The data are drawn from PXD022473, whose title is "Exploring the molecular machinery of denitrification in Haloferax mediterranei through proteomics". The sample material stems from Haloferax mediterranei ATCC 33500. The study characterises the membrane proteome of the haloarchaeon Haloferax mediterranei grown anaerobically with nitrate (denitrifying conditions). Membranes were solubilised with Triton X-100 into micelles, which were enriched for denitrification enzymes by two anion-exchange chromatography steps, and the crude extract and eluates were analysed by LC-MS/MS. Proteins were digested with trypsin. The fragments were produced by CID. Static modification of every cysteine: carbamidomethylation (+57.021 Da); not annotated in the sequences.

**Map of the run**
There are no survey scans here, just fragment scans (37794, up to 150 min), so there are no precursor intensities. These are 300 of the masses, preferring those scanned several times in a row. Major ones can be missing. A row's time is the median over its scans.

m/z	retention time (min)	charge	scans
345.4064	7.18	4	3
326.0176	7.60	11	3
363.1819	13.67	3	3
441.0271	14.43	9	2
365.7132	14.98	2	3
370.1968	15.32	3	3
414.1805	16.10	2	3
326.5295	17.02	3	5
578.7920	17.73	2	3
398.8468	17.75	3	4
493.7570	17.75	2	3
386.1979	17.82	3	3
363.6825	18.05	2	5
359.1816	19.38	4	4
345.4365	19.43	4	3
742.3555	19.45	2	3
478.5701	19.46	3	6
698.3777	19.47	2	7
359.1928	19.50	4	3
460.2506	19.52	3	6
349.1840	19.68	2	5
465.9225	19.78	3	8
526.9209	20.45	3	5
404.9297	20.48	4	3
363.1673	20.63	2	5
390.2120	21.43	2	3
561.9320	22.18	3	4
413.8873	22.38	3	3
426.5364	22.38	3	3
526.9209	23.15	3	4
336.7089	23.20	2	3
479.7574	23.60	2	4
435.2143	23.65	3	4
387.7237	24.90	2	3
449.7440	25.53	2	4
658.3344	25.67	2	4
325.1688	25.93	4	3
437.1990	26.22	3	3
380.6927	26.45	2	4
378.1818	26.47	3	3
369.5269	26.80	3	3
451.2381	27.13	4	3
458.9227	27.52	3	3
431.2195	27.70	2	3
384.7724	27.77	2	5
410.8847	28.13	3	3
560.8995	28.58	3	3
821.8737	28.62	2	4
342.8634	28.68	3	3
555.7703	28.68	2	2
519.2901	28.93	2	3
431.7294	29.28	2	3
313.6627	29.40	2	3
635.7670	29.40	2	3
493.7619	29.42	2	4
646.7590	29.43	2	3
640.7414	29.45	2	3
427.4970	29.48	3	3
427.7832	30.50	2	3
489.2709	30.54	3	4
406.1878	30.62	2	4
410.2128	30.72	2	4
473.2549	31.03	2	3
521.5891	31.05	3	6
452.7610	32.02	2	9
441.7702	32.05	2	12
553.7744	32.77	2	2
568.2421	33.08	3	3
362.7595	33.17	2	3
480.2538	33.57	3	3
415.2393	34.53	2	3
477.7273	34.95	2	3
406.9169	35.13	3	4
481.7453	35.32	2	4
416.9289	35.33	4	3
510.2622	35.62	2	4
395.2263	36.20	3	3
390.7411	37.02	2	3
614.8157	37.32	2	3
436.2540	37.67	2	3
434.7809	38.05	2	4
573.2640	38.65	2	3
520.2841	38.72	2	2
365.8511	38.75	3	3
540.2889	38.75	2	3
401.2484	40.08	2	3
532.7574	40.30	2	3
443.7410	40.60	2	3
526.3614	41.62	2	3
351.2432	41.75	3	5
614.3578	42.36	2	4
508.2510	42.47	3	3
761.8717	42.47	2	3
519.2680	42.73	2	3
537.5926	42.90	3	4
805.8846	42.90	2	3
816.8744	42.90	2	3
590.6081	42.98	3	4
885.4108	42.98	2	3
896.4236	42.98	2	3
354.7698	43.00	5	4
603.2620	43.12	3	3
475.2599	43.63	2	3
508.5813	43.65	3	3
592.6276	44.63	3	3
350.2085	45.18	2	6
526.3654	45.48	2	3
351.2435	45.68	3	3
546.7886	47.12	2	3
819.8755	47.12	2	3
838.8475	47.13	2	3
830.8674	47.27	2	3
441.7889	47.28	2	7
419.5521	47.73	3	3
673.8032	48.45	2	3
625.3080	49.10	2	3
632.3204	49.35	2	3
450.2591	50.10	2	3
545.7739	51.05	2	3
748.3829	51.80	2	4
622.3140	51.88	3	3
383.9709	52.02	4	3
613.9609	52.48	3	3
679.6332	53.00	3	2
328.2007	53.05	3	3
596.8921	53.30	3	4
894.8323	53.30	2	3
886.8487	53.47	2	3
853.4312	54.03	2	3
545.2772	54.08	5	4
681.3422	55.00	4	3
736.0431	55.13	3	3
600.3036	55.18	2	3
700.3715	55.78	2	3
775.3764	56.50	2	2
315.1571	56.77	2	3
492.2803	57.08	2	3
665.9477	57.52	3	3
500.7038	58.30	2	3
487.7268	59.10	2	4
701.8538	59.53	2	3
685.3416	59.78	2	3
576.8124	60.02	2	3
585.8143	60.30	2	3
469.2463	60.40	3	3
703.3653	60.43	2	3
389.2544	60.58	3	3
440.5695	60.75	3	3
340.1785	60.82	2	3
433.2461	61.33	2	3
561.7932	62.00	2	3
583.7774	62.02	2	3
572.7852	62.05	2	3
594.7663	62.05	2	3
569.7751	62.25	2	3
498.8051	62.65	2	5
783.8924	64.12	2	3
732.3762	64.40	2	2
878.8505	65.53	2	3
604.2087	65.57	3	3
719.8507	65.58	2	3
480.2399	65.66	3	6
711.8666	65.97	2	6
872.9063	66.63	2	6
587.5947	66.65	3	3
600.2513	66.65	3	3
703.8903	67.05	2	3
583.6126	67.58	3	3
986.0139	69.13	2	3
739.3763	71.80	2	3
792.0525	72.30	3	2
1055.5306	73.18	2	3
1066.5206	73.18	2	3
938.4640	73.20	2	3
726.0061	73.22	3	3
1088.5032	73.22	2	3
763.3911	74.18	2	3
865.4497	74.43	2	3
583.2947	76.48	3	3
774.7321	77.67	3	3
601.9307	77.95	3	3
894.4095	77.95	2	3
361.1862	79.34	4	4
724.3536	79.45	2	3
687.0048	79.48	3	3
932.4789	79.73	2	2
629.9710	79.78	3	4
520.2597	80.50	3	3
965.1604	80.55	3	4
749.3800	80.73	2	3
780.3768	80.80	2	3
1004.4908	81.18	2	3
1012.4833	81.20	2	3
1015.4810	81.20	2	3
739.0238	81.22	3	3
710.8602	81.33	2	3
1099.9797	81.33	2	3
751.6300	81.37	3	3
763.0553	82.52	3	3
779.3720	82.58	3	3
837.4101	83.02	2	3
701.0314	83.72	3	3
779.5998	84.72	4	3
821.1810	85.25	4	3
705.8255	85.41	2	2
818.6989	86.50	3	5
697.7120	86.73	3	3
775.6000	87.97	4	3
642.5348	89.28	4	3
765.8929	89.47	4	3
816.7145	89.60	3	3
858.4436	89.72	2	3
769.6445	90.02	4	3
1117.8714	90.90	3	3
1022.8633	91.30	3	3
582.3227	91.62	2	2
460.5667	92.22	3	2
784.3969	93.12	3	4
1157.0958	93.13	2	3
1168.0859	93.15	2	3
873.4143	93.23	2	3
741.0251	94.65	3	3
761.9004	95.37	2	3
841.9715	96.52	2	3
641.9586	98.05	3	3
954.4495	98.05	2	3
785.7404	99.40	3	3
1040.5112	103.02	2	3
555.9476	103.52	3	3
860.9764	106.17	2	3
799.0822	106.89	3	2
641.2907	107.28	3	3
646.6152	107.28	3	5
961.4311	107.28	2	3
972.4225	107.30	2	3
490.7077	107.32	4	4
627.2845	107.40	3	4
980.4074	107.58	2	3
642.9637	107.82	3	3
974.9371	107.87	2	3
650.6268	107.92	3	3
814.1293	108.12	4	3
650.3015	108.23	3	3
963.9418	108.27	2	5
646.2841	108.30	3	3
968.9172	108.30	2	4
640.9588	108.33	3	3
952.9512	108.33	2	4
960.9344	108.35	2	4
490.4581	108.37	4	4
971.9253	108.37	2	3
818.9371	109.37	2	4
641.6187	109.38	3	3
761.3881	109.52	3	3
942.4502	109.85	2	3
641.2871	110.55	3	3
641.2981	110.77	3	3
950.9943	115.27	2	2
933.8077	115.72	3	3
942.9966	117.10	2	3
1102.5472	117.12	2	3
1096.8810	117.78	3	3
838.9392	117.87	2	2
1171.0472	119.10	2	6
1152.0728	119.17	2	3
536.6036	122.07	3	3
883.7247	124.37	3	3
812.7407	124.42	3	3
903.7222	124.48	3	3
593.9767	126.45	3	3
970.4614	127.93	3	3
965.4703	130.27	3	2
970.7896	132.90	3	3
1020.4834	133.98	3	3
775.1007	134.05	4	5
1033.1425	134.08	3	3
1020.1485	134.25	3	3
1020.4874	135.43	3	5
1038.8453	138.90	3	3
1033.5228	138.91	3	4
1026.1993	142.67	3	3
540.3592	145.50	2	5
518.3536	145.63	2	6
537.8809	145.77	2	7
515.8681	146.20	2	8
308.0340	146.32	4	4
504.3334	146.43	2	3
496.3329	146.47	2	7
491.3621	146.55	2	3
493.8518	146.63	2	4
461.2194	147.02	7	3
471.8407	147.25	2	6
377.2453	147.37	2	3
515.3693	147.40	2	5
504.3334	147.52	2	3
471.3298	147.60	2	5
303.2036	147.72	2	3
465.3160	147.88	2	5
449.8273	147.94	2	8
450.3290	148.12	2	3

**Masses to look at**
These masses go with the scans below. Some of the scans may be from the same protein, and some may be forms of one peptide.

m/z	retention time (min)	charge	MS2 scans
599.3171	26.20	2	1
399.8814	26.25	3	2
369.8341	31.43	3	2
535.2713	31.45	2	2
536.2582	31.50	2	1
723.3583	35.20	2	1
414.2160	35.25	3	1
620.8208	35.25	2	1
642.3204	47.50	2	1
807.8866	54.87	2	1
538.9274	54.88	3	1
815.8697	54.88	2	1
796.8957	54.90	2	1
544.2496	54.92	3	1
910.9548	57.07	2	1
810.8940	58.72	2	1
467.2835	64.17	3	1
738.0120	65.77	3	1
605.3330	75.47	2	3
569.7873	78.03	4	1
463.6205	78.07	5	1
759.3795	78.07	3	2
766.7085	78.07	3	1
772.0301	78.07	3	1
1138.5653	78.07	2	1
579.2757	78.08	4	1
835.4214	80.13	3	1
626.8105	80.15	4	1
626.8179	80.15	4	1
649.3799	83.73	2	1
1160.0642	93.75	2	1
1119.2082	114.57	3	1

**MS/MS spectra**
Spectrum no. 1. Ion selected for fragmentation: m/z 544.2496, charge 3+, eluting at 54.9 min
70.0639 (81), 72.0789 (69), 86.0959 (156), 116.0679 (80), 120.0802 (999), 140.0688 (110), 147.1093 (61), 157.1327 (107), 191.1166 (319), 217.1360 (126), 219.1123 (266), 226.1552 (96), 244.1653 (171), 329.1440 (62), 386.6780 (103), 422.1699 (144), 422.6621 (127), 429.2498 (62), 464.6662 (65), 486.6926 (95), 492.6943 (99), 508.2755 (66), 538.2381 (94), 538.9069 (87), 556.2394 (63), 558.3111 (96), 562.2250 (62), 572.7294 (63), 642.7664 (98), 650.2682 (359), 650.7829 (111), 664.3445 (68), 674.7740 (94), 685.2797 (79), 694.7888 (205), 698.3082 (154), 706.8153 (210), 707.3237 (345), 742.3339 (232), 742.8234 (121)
Peak assignments:
70.06,Imm-P
72.08,Imm-V
86.10,Imm-L/I
120.08,Imm-F
191.12,a2
219.11,b2
226.16,y2-H2O
244.17,y2
538.24,prec-H2O 3+
650.27,y12 2+
698.31,y13-NH3 2+
706.82,y13 2+
742.33,y14 2+
Peptide candidates:
#1 FAIGVDSDQSVTEPK and a calcium ion in place of two protons (+37.947 Da), position not fixed by the fragments (low)
From: ABC transporter (HFX_1477, I3R4M5), if the peptide is right

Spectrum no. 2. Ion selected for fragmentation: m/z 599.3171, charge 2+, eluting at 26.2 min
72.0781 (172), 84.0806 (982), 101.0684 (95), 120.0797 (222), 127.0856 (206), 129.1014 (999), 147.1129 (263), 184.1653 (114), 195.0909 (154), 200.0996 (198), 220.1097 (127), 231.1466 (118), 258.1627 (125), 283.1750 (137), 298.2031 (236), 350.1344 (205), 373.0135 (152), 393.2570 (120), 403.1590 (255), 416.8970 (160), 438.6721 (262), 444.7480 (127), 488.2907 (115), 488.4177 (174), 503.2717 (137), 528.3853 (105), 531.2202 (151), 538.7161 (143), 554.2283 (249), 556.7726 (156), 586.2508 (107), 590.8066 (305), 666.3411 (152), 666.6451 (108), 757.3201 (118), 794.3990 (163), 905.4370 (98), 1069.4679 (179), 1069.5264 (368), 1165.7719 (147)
Peak assignments:
72.08,Imm-V
84.08,Imm-K-NH3
120.08,Imm-F
129.10,y1-H2O
147.11,y1
258.16,b2-H2O
350.13,int GYE
590.81,prec-NH3 2+
666.34,y6
794.40,y8
905.44,y9-NH3
1069.53,y10
Peptide candidates:
#1 KFQAGYEAGVK (high)
From: ABC transporter (HFX_1477, I3R4M5)

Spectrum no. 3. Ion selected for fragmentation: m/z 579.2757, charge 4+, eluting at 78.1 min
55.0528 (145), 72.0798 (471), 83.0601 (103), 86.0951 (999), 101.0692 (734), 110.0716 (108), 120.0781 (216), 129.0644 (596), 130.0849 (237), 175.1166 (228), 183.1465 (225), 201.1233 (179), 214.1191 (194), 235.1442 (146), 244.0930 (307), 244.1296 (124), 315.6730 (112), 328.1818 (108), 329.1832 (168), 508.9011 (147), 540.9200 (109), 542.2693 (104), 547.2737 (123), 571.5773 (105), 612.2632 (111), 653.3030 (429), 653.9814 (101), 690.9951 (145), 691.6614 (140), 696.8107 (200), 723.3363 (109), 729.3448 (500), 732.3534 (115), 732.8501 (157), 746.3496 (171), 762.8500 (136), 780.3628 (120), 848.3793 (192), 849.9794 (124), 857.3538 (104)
Peak assignments: none made
Peptide candidates: unidentified

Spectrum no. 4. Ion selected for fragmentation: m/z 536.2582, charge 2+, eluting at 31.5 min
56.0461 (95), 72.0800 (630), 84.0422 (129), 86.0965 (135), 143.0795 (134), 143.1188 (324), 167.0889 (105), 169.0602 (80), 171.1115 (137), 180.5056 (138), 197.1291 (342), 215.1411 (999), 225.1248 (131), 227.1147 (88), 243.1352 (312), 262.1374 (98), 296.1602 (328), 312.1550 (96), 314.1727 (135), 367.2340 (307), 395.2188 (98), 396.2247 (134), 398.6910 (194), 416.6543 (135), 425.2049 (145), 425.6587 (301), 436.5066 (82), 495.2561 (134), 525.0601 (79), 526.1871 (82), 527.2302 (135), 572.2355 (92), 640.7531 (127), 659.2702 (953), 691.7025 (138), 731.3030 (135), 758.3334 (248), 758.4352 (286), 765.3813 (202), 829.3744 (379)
Peak assignments:
72.08,Imm-V
86.10,Imm-L/I
143.12,int AV-CO
171.11,int AV
215.14,a2
225.12,b2-H2O
243.14,b2
262.14,y2
296.16,b3-H2O
314.17,b3
425.20,y3
572.24,y4
659.27,y5
758.33,y6
765.38,y7-CH4SO
829.37,y7
Peptide candidates:
#1 EIAVSM(+15.99)YDK (very high)
From: ABC transporter (HFX_1477, I3R4M5)

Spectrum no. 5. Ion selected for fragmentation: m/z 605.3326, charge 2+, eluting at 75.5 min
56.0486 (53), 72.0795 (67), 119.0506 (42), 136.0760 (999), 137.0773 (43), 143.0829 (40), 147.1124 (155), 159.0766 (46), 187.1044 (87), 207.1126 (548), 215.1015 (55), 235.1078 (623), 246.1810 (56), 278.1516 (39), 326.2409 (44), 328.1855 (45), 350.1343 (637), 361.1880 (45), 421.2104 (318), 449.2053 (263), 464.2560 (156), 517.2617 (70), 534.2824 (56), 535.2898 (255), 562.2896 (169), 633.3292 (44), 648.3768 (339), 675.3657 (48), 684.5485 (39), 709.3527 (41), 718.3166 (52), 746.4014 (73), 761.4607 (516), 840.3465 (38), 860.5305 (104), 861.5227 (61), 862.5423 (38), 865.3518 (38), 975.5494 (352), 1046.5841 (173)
Peak assignments:
72.08,Imm-V
136.08,Imm-Y
137.08,Imm-Y isotope
147.11,y1
159.08,int AS
207.11,a2
215.10,int DV
235.11,b2
246.18,y2
326.24,int VIL
328.19,int DVI
350.13,b3
421.21,a4
449.21,b4
464.26,y4
535.29,y5
562.29,b5
648.38,y6
675.37,b6
746.40,b7
761.46,y7
860.53,y8
975.55,y9
1046.58,y10
Peptide candidates:
#1 YADVILASMVK (very high)
From: ABC transporter (HFX_1477, I3R4M5)

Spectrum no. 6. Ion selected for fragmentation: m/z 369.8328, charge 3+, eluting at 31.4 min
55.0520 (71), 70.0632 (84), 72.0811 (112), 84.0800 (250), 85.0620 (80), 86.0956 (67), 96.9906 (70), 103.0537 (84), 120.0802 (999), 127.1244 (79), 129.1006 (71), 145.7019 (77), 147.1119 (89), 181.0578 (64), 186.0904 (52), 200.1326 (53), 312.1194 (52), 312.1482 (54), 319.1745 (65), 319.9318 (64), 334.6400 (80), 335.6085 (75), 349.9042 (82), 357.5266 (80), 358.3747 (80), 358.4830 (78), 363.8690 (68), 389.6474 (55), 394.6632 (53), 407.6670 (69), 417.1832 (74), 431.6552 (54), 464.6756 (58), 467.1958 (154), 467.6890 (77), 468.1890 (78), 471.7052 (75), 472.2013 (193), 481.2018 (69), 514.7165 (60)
Peak assignments: none made
Peptide candidates: unidentified

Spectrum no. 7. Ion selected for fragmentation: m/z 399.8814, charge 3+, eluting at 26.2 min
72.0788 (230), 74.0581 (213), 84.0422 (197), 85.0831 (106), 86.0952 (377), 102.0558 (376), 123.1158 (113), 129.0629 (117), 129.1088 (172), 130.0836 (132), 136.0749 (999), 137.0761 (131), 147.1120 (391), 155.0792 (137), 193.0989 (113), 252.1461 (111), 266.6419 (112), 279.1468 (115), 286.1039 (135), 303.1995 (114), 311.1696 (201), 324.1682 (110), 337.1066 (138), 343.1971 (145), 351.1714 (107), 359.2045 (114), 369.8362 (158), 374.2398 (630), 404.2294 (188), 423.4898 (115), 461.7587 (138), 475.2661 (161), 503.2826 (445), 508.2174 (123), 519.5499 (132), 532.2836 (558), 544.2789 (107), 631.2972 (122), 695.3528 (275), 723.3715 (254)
Peak assignments:
72.08,Imm-V
102.06,Imm-E
136.07,Imm-Y
147.11,y1
252.15,y5 2+
303.20,y3
374.24,y4
404.23,b3
475.27,b4
503.28,y5
532.28,b5
695.35,b6
723.37,y7
Peptide candidates:
#1 KFQAGYEAGVK (very high)
From: ABC transporter (HFX_1477, I3R4M5)

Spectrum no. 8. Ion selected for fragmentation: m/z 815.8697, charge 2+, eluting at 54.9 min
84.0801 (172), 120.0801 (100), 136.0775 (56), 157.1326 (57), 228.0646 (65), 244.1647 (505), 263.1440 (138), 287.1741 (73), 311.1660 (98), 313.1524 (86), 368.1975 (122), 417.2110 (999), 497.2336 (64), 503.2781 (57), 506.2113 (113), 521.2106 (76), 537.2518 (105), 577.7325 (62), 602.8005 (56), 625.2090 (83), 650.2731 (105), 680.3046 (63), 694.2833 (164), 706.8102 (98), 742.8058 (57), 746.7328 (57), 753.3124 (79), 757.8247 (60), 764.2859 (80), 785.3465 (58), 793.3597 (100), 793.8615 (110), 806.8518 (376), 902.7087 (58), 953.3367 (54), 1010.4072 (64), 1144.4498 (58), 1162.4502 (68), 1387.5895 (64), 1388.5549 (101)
Peak assignments:
84.08,Imm-K-NH3
120.08,Imm-F
244.16,y2
650.27,y12 2+
706.81,y13 2+
806.85,prec-H2O 2+
1010.41,y9-H2O
1387.59,b13
Peptide candidates:
#1 FAIGVDSDQSVTEPK with a calcium ion in place of two protons (+37.947 Da); the site is not settled (very low)
From: ABC transporter (HFX_1477, I3R4M5), if the peptide is right

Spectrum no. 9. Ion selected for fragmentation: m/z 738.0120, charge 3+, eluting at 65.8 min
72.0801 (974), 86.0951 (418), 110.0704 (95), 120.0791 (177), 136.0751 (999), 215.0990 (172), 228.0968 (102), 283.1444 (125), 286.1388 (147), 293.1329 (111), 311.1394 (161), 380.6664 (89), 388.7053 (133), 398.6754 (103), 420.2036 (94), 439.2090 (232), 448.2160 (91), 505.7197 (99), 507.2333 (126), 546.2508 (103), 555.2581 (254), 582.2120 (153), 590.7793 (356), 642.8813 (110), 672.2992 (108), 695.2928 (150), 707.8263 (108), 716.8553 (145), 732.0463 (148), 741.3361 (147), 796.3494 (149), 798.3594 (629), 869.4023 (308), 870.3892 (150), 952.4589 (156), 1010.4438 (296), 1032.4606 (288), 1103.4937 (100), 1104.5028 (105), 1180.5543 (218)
Peak assignments:
72.08,Imm-V
86.10,Imm-L/I
110.07,Imm-H
120.08,Imm-F
136.08,Imm-Y
286.14,int DVA
398.68,b7 2+
420.20,y4
439.21,b8-H2O 2+
448.22,b8 2+
505.72,b9 2+
507.23,y5
546.25,b10-H2O 2+
555.26,b10 2+
582.21,b5
590.78,b11 2+
672.30,b12 2+
695.29,b6
707.83,b13 2+
741.34,y7
796.35,b7
798.36,y8
869.40,y9
1010.44,b9
1032.46,y10
1103.49,y11
1104.50,y11 isotope
1180.55,b11
Peptide candidates:
#1 HADEEITVDVAYAGSFSDSAK (very high)
From: ABC transporter (HFX_1477, I3R4M5)

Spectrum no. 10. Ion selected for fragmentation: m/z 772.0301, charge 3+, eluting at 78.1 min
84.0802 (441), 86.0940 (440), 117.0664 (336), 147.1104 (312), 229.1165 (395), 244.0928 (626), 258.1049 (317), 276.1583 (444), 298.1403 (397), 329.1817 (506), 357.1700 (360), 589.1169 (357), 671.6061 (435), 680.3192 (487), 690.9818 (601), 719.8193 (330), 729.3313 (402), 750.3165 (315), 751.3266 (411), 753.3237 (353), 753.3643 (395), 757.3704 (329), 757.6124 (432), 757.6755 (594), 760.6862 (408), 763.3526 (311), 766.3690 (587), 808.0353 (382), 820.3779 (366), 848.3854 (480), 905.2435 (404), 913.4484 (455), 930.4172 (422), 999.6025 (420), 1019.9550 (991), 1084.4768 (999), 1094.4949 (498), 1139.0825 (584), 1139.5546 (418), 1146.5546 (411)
Peak assignments: none made
Peptide candidates: unknown

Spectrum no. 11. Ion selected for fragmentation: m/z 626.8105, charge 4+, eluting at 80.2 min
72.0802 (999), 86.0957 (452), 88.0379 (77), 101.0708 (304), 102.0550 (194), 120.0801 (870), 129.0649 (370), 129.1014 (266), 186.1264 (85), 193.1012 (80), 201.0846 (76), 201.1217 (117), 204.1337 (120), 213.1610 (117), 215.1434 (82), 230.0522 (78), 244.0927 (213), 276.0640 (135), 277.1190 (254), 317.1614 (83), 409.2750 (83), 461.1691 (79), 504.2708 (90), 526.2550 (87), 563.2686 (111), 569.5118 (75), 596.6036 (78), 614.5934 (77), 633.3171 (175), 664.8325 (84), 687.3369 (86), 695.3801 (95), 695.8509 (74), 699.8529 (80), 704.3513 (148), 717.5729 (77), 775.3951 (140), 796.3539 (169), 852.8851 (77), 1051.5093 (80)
Peak assignments:
72.08,Imm-V
86.10,Imm-L/I
88.04,Imm-D
101.07,a2
102.06,Imm-E
120.08,Imm-F
129.06,b2
129.10,y1-H2O
201.08,int EA
204.13,y2
213.16,int IV
244.09,b3
277.12,int FE
317.16,y5 2+
504.27,y4
526.26,y9 2+
633.32,y5
687.34,y6-NH3
704.35,y6
775.40,y7
1051.51,y9
Peptide candidates:
#1 GADIVYHAAGATGLGVFEAAEEK(+43.01)GK (very low)
From: ABC transporter (HFX_1477, I3R4M5), if the peptide is right

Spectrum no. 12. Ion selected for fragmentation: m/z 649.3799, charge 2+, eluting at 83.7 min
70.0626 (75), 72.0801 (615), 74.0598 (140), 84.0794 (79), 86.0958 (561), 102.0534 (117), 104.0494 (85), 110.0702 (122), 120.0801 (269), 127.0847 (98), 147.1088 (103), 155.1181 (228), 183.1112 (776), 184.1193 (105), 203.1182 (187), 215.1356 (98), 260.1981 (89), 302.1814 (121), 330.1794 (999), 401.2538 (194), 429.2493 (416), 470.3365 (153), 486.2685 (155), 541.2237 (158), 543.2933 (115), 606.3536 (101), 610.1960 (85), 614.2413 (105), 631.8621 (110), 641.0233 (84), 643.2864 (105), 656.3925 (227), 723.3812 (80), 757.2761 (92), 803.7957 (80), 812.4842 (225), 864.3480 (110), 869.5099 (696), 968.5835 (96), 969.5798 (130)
Peak assignments:
70.06,Imm-P
72.08,Imm-V
84.08,Imm-K-NH3
86.10,Imm-L/I
120.08,Imm-F
155.12,a2
183.11,b2
260.20,y2
302.18,a3
330.18,b3
401.25,a4
429.25,b4
470.34,y4
486.27,b5
543.29,b6
656.39,y6
812.48,y8
869.51,y9
968.58,y10
Peptide candidates:
#1 (+26.02)-VGFVGGVDAPLIK (high)
From: ABC transporter (HFX_1477, I3R4M5)

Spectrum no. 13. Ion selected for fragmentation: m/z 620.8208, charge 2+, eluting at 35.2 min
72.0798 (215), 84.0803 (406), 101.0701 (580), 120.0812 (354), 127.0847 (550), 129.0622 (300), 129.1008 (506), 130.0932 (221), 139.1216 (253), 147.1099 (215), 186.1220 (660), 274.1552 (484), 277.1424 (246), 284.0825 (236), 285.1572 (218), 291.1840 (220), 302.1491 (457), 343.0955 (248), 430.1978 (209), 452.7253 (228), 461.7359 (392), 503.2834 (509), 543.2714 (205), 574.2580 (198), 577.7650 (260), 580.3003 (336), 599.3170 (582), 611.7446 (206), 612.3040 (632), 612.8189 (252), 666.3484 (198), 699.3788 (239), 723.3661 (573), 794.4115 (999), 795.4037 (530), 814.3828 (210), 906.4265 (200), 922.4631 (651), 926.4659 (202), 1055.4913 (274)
Peak assignments:
72.08,Imm-V
84.08,Imm-K-NH3
129.10,y1-H2O
147.11,y1
186.12,b2
612.30,prec-NH3 2+
926.47,y8
1055.49,y9
Peptide candidates:
#1 GKEIAVSMYDK (high)
From: ABC transporter (HFX_1477, I3R4M5)

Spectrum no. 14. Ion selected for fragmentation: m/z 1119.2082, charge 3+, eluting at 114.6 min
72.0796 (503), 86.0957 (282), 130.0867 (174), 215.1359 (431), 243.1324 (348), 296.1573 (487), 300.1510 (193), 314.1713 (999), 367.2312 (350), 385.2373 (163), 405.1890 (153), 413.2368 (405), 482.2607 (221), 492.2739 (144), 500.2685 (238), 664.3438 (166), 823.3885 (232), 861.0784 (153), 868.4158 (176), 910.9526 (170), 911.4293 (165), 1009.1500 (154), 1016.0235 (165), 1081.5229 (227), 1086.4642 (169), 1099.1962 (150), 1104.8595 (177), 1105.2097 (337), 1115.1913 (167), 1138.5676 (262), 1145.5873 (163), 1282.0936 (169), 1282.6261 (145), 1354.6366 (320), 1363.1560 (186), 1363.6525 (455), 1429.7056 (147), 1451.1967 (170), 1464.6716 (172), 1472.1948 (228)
Peak assignments:
72.08,Imm-V
86.10,Imm-L/I
130.09,y1-NH3
215.14,a2
243.13,b2
296.16,b3-H2O
314.17,b3
413.24,b4
482.26,b5-H2O
500.27,b5
823.39,y7
910.95,y18 2+
1138.57,y23 2+
1354.64,y26-NH3 2+
1363.16,y26 2+
1363.65,y26 2+ isotope
1472.19,y28 2+
Peptide candidates:
#1 EIAVSMYDK(+43.01)GADIVYHAAGATGLGVFEAAEEK (very low)
From: ABC transporter (HFX_1477, I3R4M5), if the peptide is right

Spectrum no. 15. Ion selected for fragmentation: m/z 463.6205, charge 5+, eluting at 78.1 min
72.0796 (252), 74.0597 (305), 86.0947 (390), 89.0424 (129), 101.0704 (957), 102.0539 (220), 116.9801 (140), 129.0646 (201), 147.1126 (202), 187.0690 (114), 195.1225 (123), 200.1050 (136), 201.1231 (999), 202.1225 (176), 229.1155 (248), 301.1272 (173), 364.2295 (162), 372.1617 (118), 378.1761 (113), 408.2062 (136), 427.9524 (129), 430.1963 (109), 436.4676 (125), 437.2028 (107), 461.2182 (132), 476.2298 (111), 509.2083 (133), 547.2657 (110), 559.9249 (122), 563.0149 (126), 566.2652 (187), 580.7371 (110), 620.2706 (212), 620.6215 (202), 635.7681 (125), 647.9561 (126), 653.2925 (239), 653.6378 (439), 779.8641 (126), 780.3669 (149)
Peak assignments:
72.08,Imm-V
74.06,y1 2+
86.09,Imm-L/I
101.07,a2
102.05,Imm-E
129.06,b2
147.11,y1
372.16,int YHA
476.23,y4
509.21,y9 2+
547.27,y5
620.27,y18 3+
635.77,y12-H2O 2+
653.29,y19 3+
779.86,y16 2+
780.37,y16 2+ isotope
Peptide candidates:
#1 GADIVYHAAGATGLGVFEAAEEK plus a calcium ion in place of two protons (+37.947 Da), site not determined (low)
From: ABC transporter (HFX_1477, I3R4M5), if the peptide is right

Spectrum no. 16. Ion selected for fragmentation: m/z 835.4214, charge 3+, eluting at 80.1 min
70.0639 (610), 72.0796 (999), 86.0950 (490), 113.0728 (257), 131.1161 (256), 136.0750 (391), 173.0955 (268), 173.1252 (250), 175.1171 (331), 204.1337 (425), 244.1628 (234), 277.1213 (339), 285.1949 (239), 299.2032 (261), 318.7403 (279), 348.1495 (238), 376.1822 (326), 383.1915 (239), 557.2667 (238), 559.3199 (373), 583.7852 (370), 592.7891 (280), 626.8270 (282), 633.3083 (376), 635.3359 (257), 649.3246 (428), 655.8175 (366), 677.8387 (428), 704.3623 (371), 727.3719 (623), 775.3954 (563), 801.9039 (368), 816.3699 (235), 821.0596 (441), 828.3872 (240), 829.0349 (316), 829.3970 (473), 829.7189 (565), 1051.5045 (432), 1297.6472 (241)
Peak assignments:
72.08,Imm-V
86.10,Imm-L/I
136.08,Imm-Y
204.13,y2
376.18,int VFE
583.79,b13-H2O 2+
592.79,b13 2+
633.31,y5
649.32,b14 2+
677.84,b15 2+
704.36,y6
727.37,b16 2+
775.40,y7
1051.50,y9
1297.65,b14
Peptide candidates:
#1 GADIVYHAAGATGLGVFEAAEEK(+43.01)GK (very low)
#2 GADIVYHAAGATGLGVFEAAEEKGK(+43.01) (very low)
From: ABC transporter (HFX_1477, I3R4M5), if the peptide is right

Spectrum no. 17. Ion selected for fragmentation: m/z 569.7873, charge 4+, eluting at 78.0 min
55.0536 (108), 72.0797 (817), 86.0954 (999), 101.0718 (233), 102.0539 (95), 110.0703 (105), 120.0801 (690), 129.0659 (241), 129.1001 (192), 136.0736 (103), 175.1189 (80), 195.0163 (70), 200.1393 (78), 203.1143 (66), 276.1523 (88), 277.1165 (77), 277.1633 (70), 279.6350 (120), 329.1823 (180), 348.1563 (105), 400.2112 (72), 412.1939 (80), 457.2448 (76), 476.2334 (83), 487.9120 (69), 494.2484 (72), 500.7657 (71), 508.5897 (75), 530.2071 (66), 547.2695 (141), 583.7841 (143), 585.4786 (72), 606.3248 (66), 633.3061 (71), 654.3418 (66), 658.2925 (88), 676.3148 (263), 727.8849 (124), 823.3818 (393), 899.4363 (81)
Peak assignments:
72.08,Imm-V
86.10,Imm-L/I
101.07,a2
102.05,Imm-E
110.07,Imm-H
120.08,Imm-F
129.07,b2
129.10,y1-H2O
136.07,Imm-Y
276.15,y2
277.12,int FE
329.18,int TGLG
348.16,int FEA
412.19,y7 2+
476.23,y4
547.27,y5
583.78,b13-H2O 2+
676.31,y6
823.38,y7
Peptide candidates:
#1 GADIVYHAAGATGLGVFEAAEEK (high)
From: ABC transporter (HFX_1477, I3R4M5)

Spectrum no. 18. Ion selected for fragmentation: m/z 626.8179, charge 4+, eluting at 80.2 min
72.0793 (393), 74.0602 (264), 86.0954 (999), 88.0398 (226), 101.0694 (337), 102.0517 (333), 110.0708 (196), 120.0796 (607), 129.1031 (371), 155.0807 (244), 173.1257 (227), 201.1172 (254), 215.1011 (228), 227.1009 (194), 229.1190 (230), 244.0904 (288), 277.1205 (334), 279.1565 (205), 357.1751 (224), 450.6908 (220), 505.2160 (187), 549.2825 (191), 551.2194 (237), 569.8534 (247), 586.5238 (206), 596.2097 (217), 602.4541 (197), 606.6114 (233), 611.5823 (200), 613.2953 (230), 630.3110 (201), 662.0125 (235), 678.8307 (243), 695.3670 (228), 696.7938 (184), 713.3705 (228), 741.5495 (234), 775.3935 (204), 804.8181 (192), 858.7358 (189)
Peak assignments:
72.08,Imm-V
74.06,y1 2+
86.10,Imm-L/I
88.04,Imm-D
101.07,a2
110.07,Imm-H
120.08,Imm-F
129.10,y1-H2O
244.09,b3
357.18,b4
775.39,y7
Peptide candidates:
#1 GADIVYHAAGATGLGVFEAAEEK(+43.01)GK (very low)
#2 GADIVYHAAGATGLGVFEAAEEKGK(+43.01) (very low)
From: ABC transporter (HFX_1477, I3R4M5), if the peptide is right

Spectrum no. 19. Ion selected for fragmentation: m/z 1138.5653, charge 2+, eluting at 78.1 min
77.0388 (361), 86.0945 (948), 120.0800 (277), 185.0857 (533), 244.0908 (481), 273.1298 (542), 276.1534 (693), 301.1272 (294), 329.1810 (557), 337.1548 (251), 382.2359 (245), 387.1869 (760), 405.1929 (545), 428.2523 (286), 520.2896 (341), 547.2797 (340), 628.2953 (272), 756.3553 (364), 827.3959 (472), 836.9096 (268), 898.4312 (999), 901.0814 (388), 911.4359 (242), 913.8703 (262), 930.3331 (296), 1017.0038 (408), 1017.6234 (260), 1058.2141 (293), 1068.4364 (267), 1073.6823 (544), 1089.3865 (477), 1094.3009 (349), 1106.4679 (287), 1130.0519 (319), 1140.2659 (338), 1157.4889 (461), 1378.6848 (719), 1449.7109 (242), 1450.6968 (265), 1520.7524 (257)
Peak assignments:
86.09,Imm-L/I
120.08,Imm-F
244.09,b3
273.13,int YH-CO
276.15,y2
301.13,int YH
329.18,int TGLG
387.19,y3-H2O
405.19,y3
547.28,y5
756.36,b7
827.40,b8
898.43,b9
1017.00,y20 2+
1130.05,prec-NH3 2+
1378.68,y14
1449.71,y15
1520.75,y16
Peptide candidates:
#1 GADIVYHAAGATGLGVFEAAEEK (high)
From: ABC transporter (HFX_1477, I3R4M5)

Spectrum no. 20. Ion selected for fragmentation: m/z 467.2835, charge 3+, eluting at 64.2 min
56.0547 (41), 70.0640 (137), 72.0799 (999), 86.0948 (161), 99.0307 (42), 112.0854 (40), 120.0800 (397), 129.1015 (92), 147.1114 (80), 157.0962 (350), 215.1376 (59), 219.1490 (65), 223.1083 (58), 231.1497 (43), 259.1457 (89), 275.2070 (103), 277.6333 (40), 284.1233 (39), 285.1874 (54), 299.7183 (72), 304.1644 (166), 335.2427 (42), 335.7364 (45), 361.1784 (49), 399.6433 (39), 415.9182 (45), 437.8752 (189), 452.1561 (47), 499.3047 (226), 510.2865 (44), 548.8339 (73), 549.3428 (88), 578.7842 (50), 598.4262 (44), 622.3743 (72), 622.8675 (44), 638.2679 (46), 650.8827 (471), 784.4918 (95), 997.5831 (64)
Peak assignments:
70.06,Imm-P
72.08,Imm-V
86.09,Imm-L/I
120.08,Imm-F
129.10,a2
147.11,y1
157.10,b2
275.21,y2
284.12,int DAP
299.72,y5 2+
304.16,b3
499.30,y10 2+
548.83,y11 2+
598.43,y5
622.37,y12 2+
650.88,y13 2+
784.49,y7
Peptide candidates:
#1 VGFVGGVDAPLIKK (very high)
From: ABC transporter (HFX_1477, I3R4M5)

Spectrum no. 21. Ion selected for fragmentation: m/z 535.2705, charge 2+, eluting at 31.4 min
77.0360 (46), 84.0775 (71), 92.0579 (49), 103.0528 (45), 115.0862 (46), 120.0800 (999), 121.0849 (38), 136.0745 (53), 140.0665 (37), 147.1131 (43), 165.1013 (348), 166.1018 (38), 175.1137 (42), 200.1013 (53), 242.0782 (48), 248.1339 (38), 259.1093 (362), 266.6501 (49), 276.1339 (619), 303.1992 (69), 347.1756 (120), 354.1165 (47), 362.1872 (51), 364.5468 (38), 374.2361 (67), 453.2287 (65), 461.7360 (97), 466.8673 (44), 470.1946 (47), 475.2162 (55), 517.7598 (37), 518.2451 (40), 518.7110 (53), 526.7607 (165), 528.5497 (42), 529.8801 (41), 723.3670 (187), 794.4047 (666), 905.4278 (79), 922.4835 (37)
Compared with scan 7, the neutral mass is about 128.10 Da lighter. Shared peaks include scan 7's y1, y3, y4 and y7. Shifted by that mass: scan 7's b3 to 276.13 (b2 here), b4 to 347.18 (b3 here).
Peak assignments:
120.08,Imm-F
121.08,Imm-F isotope
136.07,Imm-Y
147.11,y1
200.10,int QA
259.11,b2-NH3
276.13,b2
303.20,y3
347.18,b3
362.19,y7 2+
374.24,y4
461.74,y9 2+
526.76,prec-NH3 2+
723.37,y7
794.40,y8
Peptide candidates:
#1 FQAGYEAGVK (very high)
From: ABC transporter (HFX_1477, I3R4M5)

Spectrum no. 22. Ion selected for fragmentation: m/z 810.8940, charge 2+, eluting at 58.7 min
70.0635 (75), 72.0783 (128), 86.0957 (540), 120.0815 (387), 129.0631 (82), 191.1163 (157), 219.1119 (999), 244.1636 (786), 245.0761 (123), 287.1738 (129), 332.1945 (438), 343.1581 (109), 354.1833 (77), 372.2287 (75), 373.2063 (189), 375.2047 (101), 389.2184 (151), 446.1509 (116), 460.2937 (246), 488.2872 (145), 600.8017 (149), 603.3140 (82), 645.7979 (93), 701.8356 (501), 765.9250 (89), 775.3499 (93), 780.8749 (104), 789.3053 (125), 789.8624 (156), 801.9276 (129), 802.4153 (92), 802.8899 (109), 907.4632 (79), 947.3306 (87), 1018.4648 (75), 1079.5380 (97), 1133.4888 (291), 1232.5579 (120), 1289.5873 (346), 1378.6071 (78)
Peak assignments:
70.06,Imm-P
72.08,Imm-V
86.10,Imm-L/I
120.08,Imm-F
191.12,a2
219.11,b2
244.16,y2
332.19,b3
373.21,y3
389.22,b4
446.15,int S(+27.99)DQS
488.29,b5
603.31,b6
701.84,y13 2+
1018.46,y9
1133.49,y10
1232.56,y11
1289.59,y12
Peptide candidates:
#1 FAIGVDS(+27.99)DQSVTEPK (very low)
#2 FAIGVDSDQS(+27.99)VTEPK (very low)
#3 FAIGVDSDQSVT(+27.99)EPK (very low)
From: ABC transporter (HFX_1477, I3R4M5)

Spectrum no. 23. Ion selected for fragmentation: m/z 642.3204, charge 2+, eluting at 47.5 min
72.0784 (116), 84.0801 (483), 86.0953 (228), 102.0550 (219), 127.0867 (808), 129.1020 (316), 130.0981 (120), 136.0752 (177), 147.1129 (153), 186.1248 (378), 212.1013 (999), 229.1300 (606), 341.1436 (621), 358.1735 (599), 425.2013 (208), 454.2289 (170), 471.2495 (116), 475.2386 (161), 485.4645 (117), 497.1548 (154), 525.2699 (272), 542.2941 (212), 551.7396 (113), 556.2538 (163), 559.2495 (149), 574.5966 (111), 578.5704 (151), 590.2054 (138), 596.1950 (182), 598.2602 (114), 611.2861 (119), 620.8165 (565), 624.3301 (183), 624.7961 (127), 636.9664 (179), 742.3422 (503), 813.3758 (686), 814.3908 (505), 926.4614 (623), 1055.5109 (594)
Relative to scan 13, this peptide measures about 43.00 Da heavier. Recurring here: scan 13's y1, y8 and y9.
Peak assignments:
72.08,Imm-V
84.08,Imm-K-NH3
86.10,Imm-L/I
102.06,Imm-E
129.10,y1-H2O
136.08,Imm-Y
147.11,y1
212.10,b2-NH3
229.13,b2
341.14,b3-NH3
358.17,b3
425.20,y3
454.23,b4-NH3
471.25,b4
525.27,b5-NH3
542.29,b5
556.25,y4
624.33,b6-NH3
742.34,y6
813.38,y7
926.46,y8
1055.51,y9
Peptide candidates:
#1 GK(+43.01)EIAVSMYDK (high)
#2 (+43.01)-GKEIAVSMYDK (very low)
From: ABC transporter (HFX_1477, I3R4M5)

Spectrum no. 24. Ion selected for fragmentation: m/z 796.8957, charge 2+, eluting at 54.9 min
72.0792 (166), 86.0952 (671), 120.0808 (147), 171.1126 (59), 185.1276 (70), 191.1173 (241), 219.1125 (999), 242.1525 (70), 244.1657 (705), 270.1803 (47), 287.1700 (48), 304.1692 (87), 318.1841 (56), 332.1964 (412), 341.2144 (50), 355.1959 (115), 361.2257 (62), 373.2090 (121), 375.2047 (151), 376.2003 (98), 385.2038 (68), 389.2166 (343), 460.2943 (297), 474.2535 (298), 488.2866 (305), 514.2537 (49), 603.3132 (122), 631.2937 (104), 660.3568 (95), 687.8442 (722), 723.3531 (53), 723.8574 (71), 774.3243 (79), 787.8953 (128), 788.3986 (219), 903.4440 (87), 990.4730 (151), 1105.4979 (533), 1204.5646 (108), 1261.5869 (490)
Peak assignments:
72.08,Imm-V
86.10,Imm-L/I
120.08,Imm-F
171.11,int IG
185.13,int AI
191.12,a2
219.11,b2
244.17,y2
270.18,int IGV
332.20,b3
355.20,y3-H2O
361.23,a4
373.21,y3
389.22,b4
460.29,a5
474.25,y4
488.29,b5
603.31,b6
631.29,y12 2+
660.36,y6
687.84,y13 2+
723.35,y14 2+
723.86,y14 2+ isotope
787.90,prec-H2O 2+
788.40,prec-H2O 2+ isotope
903.44,y8
990.47,y9
1105.50,y10
1204.56,y11
1261.59,y12
Peptide candidates:
#1 FAIGVDSDQSVTEPK (very high)
From: ABC transporter (HFX_1477, I3R4M5)

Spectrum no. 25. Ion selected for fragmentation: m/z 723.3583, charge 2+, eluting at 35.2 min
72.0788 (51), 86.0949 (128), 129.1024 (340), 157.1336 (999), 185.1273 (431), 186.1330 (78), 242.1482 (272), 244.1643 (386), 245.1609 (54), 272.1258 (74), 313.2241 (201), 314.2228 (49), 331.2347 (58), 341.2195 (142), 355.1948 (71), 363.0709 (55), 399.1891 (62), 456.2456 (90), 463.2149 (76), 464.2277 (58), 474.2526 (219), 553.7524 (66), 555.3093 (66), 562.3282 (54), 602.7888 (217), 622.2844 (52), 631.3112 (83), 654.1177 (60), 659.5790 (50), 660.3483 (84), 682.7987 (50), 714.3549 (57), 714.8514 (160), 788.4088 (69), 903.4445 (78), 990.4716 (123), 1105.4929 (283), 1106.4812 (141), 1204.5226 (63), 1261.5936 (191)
Against scan 24, the neutral mass is about 147.07 Da lighter. Recurring here: that scan's y2, y4, y6, y8, y9, y10 and y12. Moved by the same mass: scan 24's b3 to 185.13 (b2 here), b4 to 242.15 (b3 here), b5 to 341.22 (b4 here), b6 to 456.25 (b5 here).
Peak assignments:
72.08,Imm-V
86.09,Imm-L/I
129.10,y1-H2O
157.13,a2
185.13,b2
186.13,b2 isotope
242.15,b3
244.16,y2
313.22,a4
341.22,b4
355.19,y3-H2O
456.25,b5
474.25,y4
555.31,y5-H2O
602.79,y11 2+
622.28,y12-H2O 2+
631.31,y12 2+
660.35,y6
714.35,prec-H2O 2+
714.85,prec-NH3 2+
788.41,y7
903.44,y8
990.47,y9
1105.49,y10
1261.59,y12
Peptide candidates:
#1 AIGVDSDQSVTEPK (very high)
From: ABC transporter (HFX_1477, I3R4M5)

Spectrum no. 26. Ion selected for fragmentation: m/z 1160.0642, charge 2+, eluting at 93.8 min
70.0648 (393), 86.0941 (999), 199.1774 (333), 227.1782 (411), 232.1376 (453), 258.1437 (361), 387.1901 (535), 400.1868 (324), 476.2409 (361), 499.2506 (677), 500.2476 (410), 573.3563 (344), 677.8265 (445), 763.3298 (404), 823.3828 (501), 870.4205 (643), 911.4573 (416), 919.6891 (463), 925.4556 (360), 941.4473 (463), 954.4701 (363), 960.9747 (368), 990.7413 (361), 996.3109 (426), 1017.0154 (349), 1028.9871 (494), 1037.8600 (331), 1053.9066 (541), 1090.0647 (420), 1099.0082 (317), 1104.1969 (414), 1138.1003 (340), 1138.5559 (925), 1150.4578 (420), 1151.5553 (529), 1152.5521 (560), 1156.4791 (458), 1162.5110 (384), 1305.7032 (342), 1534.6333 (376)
Peak assignments:
86.09,Imm-L/I
258.14,y2-H2O
387.19,y3-H2O
400.19,b4
476.24,y4
499.25,b5
823.38,y7
870.42,b8
941.45,b9
1017.02,y20 2+
1151.56,prec-NH3 2+
1152.55,b12-H2O
Peptide candidates:
#1 (+43.01)-GADIVYHAAGATGLGVFEAAEEK (very low)
From: ABC transporter (HFX_1477, I3R4M5), if the peptide is right

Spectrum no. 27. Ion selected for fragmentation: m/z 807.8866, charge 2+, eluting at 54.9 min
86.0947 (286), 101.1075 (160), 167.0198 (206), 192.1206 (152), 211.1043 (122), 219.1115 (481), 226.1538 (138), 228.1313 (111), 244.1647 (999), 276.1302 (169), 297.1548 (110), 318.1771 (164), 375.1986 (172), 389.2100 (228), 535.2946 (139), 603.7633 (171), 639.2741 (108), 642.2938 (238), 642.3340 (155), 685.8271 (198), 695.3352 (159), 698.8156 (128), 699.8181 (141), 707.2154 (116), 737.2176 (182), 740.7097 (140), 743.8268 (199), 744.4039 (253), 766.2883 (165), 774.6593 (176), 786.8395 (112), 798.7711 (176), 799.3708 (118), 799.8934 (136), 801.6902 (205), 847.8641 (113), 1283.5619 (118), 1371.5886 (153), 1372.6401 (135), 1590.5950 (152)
Peak assignments:
86.09,Imm-L/I
101.11,Imm-K
219.11,b2
226.15,y2-H2O
244.16,y2
389.21,b4
642.29,y12 2+
642.33,y6-H2O
698.82,y13 2+
799.37,prec-NH3 2+
1283.56,y12
1371.59,b13
Peptide candidates:
#1 FAIGVDSDQSVTEPK + a sodium ion in place of a proton (+21.982 Da) (site open) (low)
From: ABC transporter (HFX_1477, I3R4M5), if the peptide is right

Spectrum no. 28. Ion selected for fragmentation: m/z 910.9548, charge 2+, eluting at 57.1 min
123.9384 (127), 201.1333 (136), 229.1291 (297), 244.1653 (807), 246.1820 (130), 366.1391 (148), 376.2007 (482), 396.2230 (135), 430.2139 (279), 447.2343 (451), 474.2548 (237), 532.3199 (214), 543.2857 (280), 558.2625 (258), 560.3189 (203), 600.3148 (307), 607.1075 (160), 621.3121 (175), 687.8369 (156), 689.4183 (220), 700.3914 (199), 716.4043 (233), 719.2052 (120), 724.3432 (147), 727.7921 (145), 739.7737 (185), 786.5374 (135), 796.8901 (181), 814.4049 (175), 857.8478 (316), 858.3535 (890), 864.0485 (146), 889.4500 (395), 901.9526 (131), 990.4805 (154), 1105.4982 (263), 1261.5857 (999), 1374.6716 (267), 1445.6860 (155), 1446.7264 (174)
Against scan 24, this peptide measures about 228.12 Da heavier. The peaks in common include scan 24's y2, y4, y9, y10, y12 and y13 2+. Moved by the same mass: that scan's b2 to 447.23 (b4 here), b3 to 560.32 (b5 here), b5 to 716.40 (b7 here).
Peak assignments:
201.13,a2
229.13,b2
244.17,y2
376.20,b3
447.23,b4
474.25,y4
532.32,a5
543.29,b5-NH3
560.32,b5
600.31,b6-NH3
687.84,y13 2+
716.40,b7
796.89,y15 2+
814.40,b8-NH3
901.95,prec-H2O 2+
990.48,y9
1105.50,y10
1261.59,y12
1374.67,y13
Peptide candidates:
#1 GK(+43.01)FAIGVDSDQSVTEPK (high)
#2 (+43.01)-GKFAIGVDSDQSVTEPK (very low)
From: ABC transporter (HFX_1477, I3R4M5)

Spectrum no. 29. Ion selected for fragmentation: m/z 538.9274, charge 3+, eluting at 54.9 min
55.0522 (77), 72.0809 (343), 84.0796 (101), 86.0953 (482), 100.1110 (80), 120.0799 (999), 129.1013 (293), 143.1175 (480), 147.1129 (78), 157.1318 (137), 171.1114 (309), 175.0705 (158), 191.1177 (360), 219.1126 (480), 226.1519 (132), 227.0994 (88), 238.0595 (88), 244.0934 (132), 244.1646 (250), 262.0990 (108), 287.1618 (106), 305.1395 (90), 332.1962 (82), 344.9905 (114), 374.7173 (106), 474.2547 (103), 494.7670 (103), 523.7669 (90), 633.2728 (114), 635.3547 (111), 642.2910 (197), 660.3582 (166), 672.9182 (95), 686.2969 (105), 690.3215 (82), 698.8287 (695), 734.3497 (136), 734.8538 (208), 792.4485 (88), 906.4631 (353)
Against scan 24, the neutral mass is about 21.98 Da heavier. Shared peaks include that scan's b2, b3, y2, y4 and y6. Shifted by that mass, divided by the ion's charge: that scan's y12 2+ to 642.29, y13 2+ to 698.83, y14 2+ to 734.35.
Peak assignments:
72.08,Imm-V
84.08,Imm-K-NH3
86.10,Imm-L/I
120.08,Imm-F
129.10,y1-H2O
143.12,int IG-CO
147.11,y1
171.11,int IG
191.12,a2
219.11,b2
244.16,y2
287.16,y5 2+
332.20,b3
474.25,y4
642.29,y12 2+
660.36,y6
690.32,y13-NH3 2+
698.83,y13 2+
734.35,y14 2+
734.85,y14 2+ isotope
Peptide candidates:
#1 FAIGVDSDQSVTEPK with a sodium ion in place of a proton (+21.982 Da) (unlocalised) (high)
From: ABC transporter (HFX_1477, I3R4M5)

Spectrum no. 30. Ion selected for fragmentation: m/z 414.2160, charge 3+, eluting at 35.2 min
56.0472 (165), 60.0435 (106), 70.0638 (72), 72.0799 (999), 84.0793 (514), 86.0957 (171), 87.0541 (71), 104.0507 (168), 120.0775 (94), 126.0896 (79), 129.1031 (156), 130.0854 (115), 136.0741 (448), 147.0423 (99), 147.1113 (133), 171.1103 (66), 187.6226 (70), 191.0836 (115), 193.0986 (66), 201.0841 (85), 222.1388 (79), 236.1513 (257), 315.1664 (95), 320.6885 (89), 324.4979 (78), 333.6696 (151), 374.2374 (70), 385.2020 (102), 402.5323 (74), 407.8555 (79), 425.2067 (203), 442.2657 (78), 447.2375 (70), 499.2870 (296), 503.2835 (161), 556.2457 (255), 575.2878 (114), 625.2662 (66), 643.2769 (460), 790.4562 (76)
Compared with scan 23, the neutral mass is about 43.00 Da lighter. Recurring here: that scan's y1, y3 and y4. Moved by the same mass: that scan's b3 to 315.17, b5 to 499.29.
Peak assignments:
60.04,Imm-S
72.08,Imm-V
86.10,Imm-L/I
104.05,Imm-M
129.10,y1-H2O
130.09,y1-NH3
136.07,Imm-Y
147.11,y1
315.17,b3
425.21,y3
442.27,int KEIA
499.29,b5
556.25,y4
625.27,y5-H2O
643.28,y5
Peptide candidates:
#1 GKEIAVSMYDK (very high)
From: ABC transporter (HFX_1477, I3R4M5)

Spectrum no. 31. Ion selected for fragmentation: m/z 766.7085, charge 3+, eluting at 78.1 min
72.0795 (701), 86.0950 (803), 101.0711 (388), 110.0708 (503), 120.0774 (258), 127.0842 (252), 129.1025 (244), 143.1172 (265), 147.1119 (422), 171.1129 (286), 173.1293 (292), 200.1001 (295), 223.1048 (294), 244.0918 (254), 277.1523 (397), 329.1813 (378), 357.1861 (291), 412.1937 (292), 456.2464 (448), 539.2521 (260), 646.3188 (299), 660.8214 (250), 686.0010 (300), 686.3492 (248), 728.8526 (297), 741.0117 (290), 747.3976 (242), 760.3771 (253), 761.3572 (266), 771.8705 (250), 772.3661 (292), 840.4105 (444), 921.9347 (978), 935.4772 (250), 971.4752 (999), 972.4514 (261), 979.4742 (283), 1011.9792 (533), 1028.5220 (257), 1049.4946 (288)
Peak assignments: none made
Peptide candidates: unknown

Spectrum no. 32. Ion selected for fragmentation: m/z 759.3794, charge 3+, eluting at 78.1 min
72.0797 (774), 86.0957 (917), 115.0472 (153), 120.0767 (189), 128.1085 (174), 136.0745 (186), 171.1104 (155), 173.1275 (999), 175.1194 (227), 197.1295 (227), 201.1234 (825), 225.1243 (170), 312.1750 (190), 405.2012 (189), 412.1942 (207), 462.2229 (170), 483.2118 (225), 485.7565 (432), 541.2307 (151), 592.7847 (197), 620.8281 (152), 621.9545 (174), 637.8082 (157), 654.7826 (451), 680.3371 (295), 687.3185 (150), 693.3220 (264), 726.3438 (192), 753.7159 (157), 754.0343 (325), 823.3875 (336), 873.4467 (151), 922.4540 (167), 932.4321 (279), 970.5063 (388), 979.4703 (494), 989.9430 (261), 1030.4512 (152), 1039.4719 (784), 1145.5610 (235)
Peak assignments:
72.08,Imm-V
86.10,Imm-L/I
136.07,Imm-Y
405.20,y3
412.19,y7 2+
592.78,b13 2+
753.72,prec-NH3 3+
823.39,y7
922.45,y8
979.47,y9
Peptide candidates:
#1 GADIVYHAAGATGLGVFEAAEEK (low)
From: ABC transporter (HFX_1477, I3R4M5), if the peptide is right

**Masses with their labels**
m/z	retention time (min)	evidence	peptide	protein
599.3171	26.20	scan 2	KFQAGYEAGVK	ABC transporter (I3R4M5)
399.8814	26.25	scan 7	KFQAGYEAGVK	ABC transporter (I3R4M5)
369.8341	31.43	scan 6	not assigned	-
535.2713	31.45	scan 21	FQAGYEAGVK	ABC transporter (I3R4M5)
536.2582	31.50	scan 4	EIAVSM(+15.99)YDK	ABC transporter (I3R4M5)
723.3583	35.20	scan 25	AIGVDSDQSVTEPK	ABC transporter (I3R4M5)
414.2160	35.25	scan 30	GKEIAVSMYDK	ABC transporter (I3R4M5)
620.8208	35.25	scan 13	GKEIAVSMYDK	ABC transporter (I3R4M5)
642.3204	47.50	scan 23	GK(+43.01)EIAVSMYDK (site uncertain)	ABC transporter (I3R4M5)
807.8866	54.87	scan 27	FAIGVDSDQSVTEPK, carrying a sodium ion in place of a proton (+21.982 Da) at an undetermined site (only a guess)	ABC transporter (I3R4M5), if the peptide is right
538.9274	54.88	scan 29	FAIGVDSDQSVTEPK plus a sodium ion in place of a proton (+21.982 Da), site not determined	ABC transporter (I3R4M5)
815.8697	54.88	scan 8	FAIGVDSDQSVTEPK with a calcium ion in place of two protons (+37.947 Da); the site is not settled (only a guess)	ABC transporter (I3R4M5), if the peptide is right
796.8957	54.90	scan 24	FAIGVDSDQSVTEPK	ABC transporter (I3R4M5)
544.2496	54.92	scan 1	FAIGVDSDQSVTEPK with a calcium ion in place of two protons (+37.947 Da) (unlocalised) (only a guess)	ABC transporter (I3R4M5), if the peptide is right
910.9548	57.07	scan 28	GK(+43.01)FAIGVDSDQSVTEPK (site uncertain)	ABC transporter (I3R4M5)
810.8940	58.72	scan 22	FAIGVDS(+27.99)DQSVTEPK (site uncertain)	ABC transporter (I3R4M5)
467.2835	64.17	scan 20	VGFVGGVDAPLIKK	ABC transporter (I3R4M5)
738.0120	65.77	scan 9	HADEEITVDVAYAGSFSDSAK	ABC transporter (I3R4M5)
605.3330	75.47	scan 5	YADVILASMVK	ABC transporter (I3R4M5)
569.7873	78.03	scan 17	GADIVYHAAGATGLGVFEAAEEK	ABC transporter (I3R4M5)
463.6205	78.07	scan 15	GADIVYHAAGATGLGVFEAAEEK plus a calcium ion in place of two protons (+37.947 Da), site not determined (only a guess)	ABC transporter (I3R4M5), if the peptide is right
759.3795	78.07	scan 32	GADIVYHAAGATGLGVFEAAEEK (uncertain)	ABC transporter (I3R4M5), if the peptide is right
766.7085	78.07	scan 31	not assigned	-
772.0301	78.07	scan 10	not assigned	-
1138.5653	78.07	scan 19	GADIVYHAAGATGLGVFEAAEEK	ABC transporter (I3R4M5)
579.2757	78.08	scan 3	not assigned	-
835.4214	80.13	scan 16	GADIVYHAAGATGLGVFEAAEEK(+43.01)GK (only a guess)	ABC transporter (I3R4M5), if the peptide is right
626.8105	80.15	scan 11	GADIVYHAAGATGLGVFEAAEEK(+43.01)GK (only a guess)	ABC transporter (I3R4M5), if the peptide is right
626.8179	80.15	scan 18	GADIVYHAAGATGLGVFEAAEEK(+43.01)GK (only a guess)	ABC transporter (I3R4M5), if the peptide is right
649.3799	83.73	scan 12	(+26.02)-VGFVGGVDAPLIK	ABC transporter (I3R4M5)
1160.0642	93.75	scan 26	(+43.01)-GADIVYHAAGATGLGVFEAAEEK (only a guess)	ABC transporter (I3R4M5), if the peptide is right
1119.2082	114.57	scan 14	EIAVSMYDK(+43.01)GADIVYHAAGATGLGVFEAAEEK (only a guess)	ABC transporter (I3R4M5), if the peptide is right

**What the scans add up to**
- Scans 2, 4, 5, 7, 9, 12, 13, 17, 19, 20, 21, 22, 23, 24, 25, 28, 29 and 30: 12 peptides of ABC transporter (HFX_1477, I3R4M5). These scans cover residues 196-302 of its 374 residues. Scans 1, 8, 11, 14, 15, 16, 18, 26, 27 and 32 may belong here too.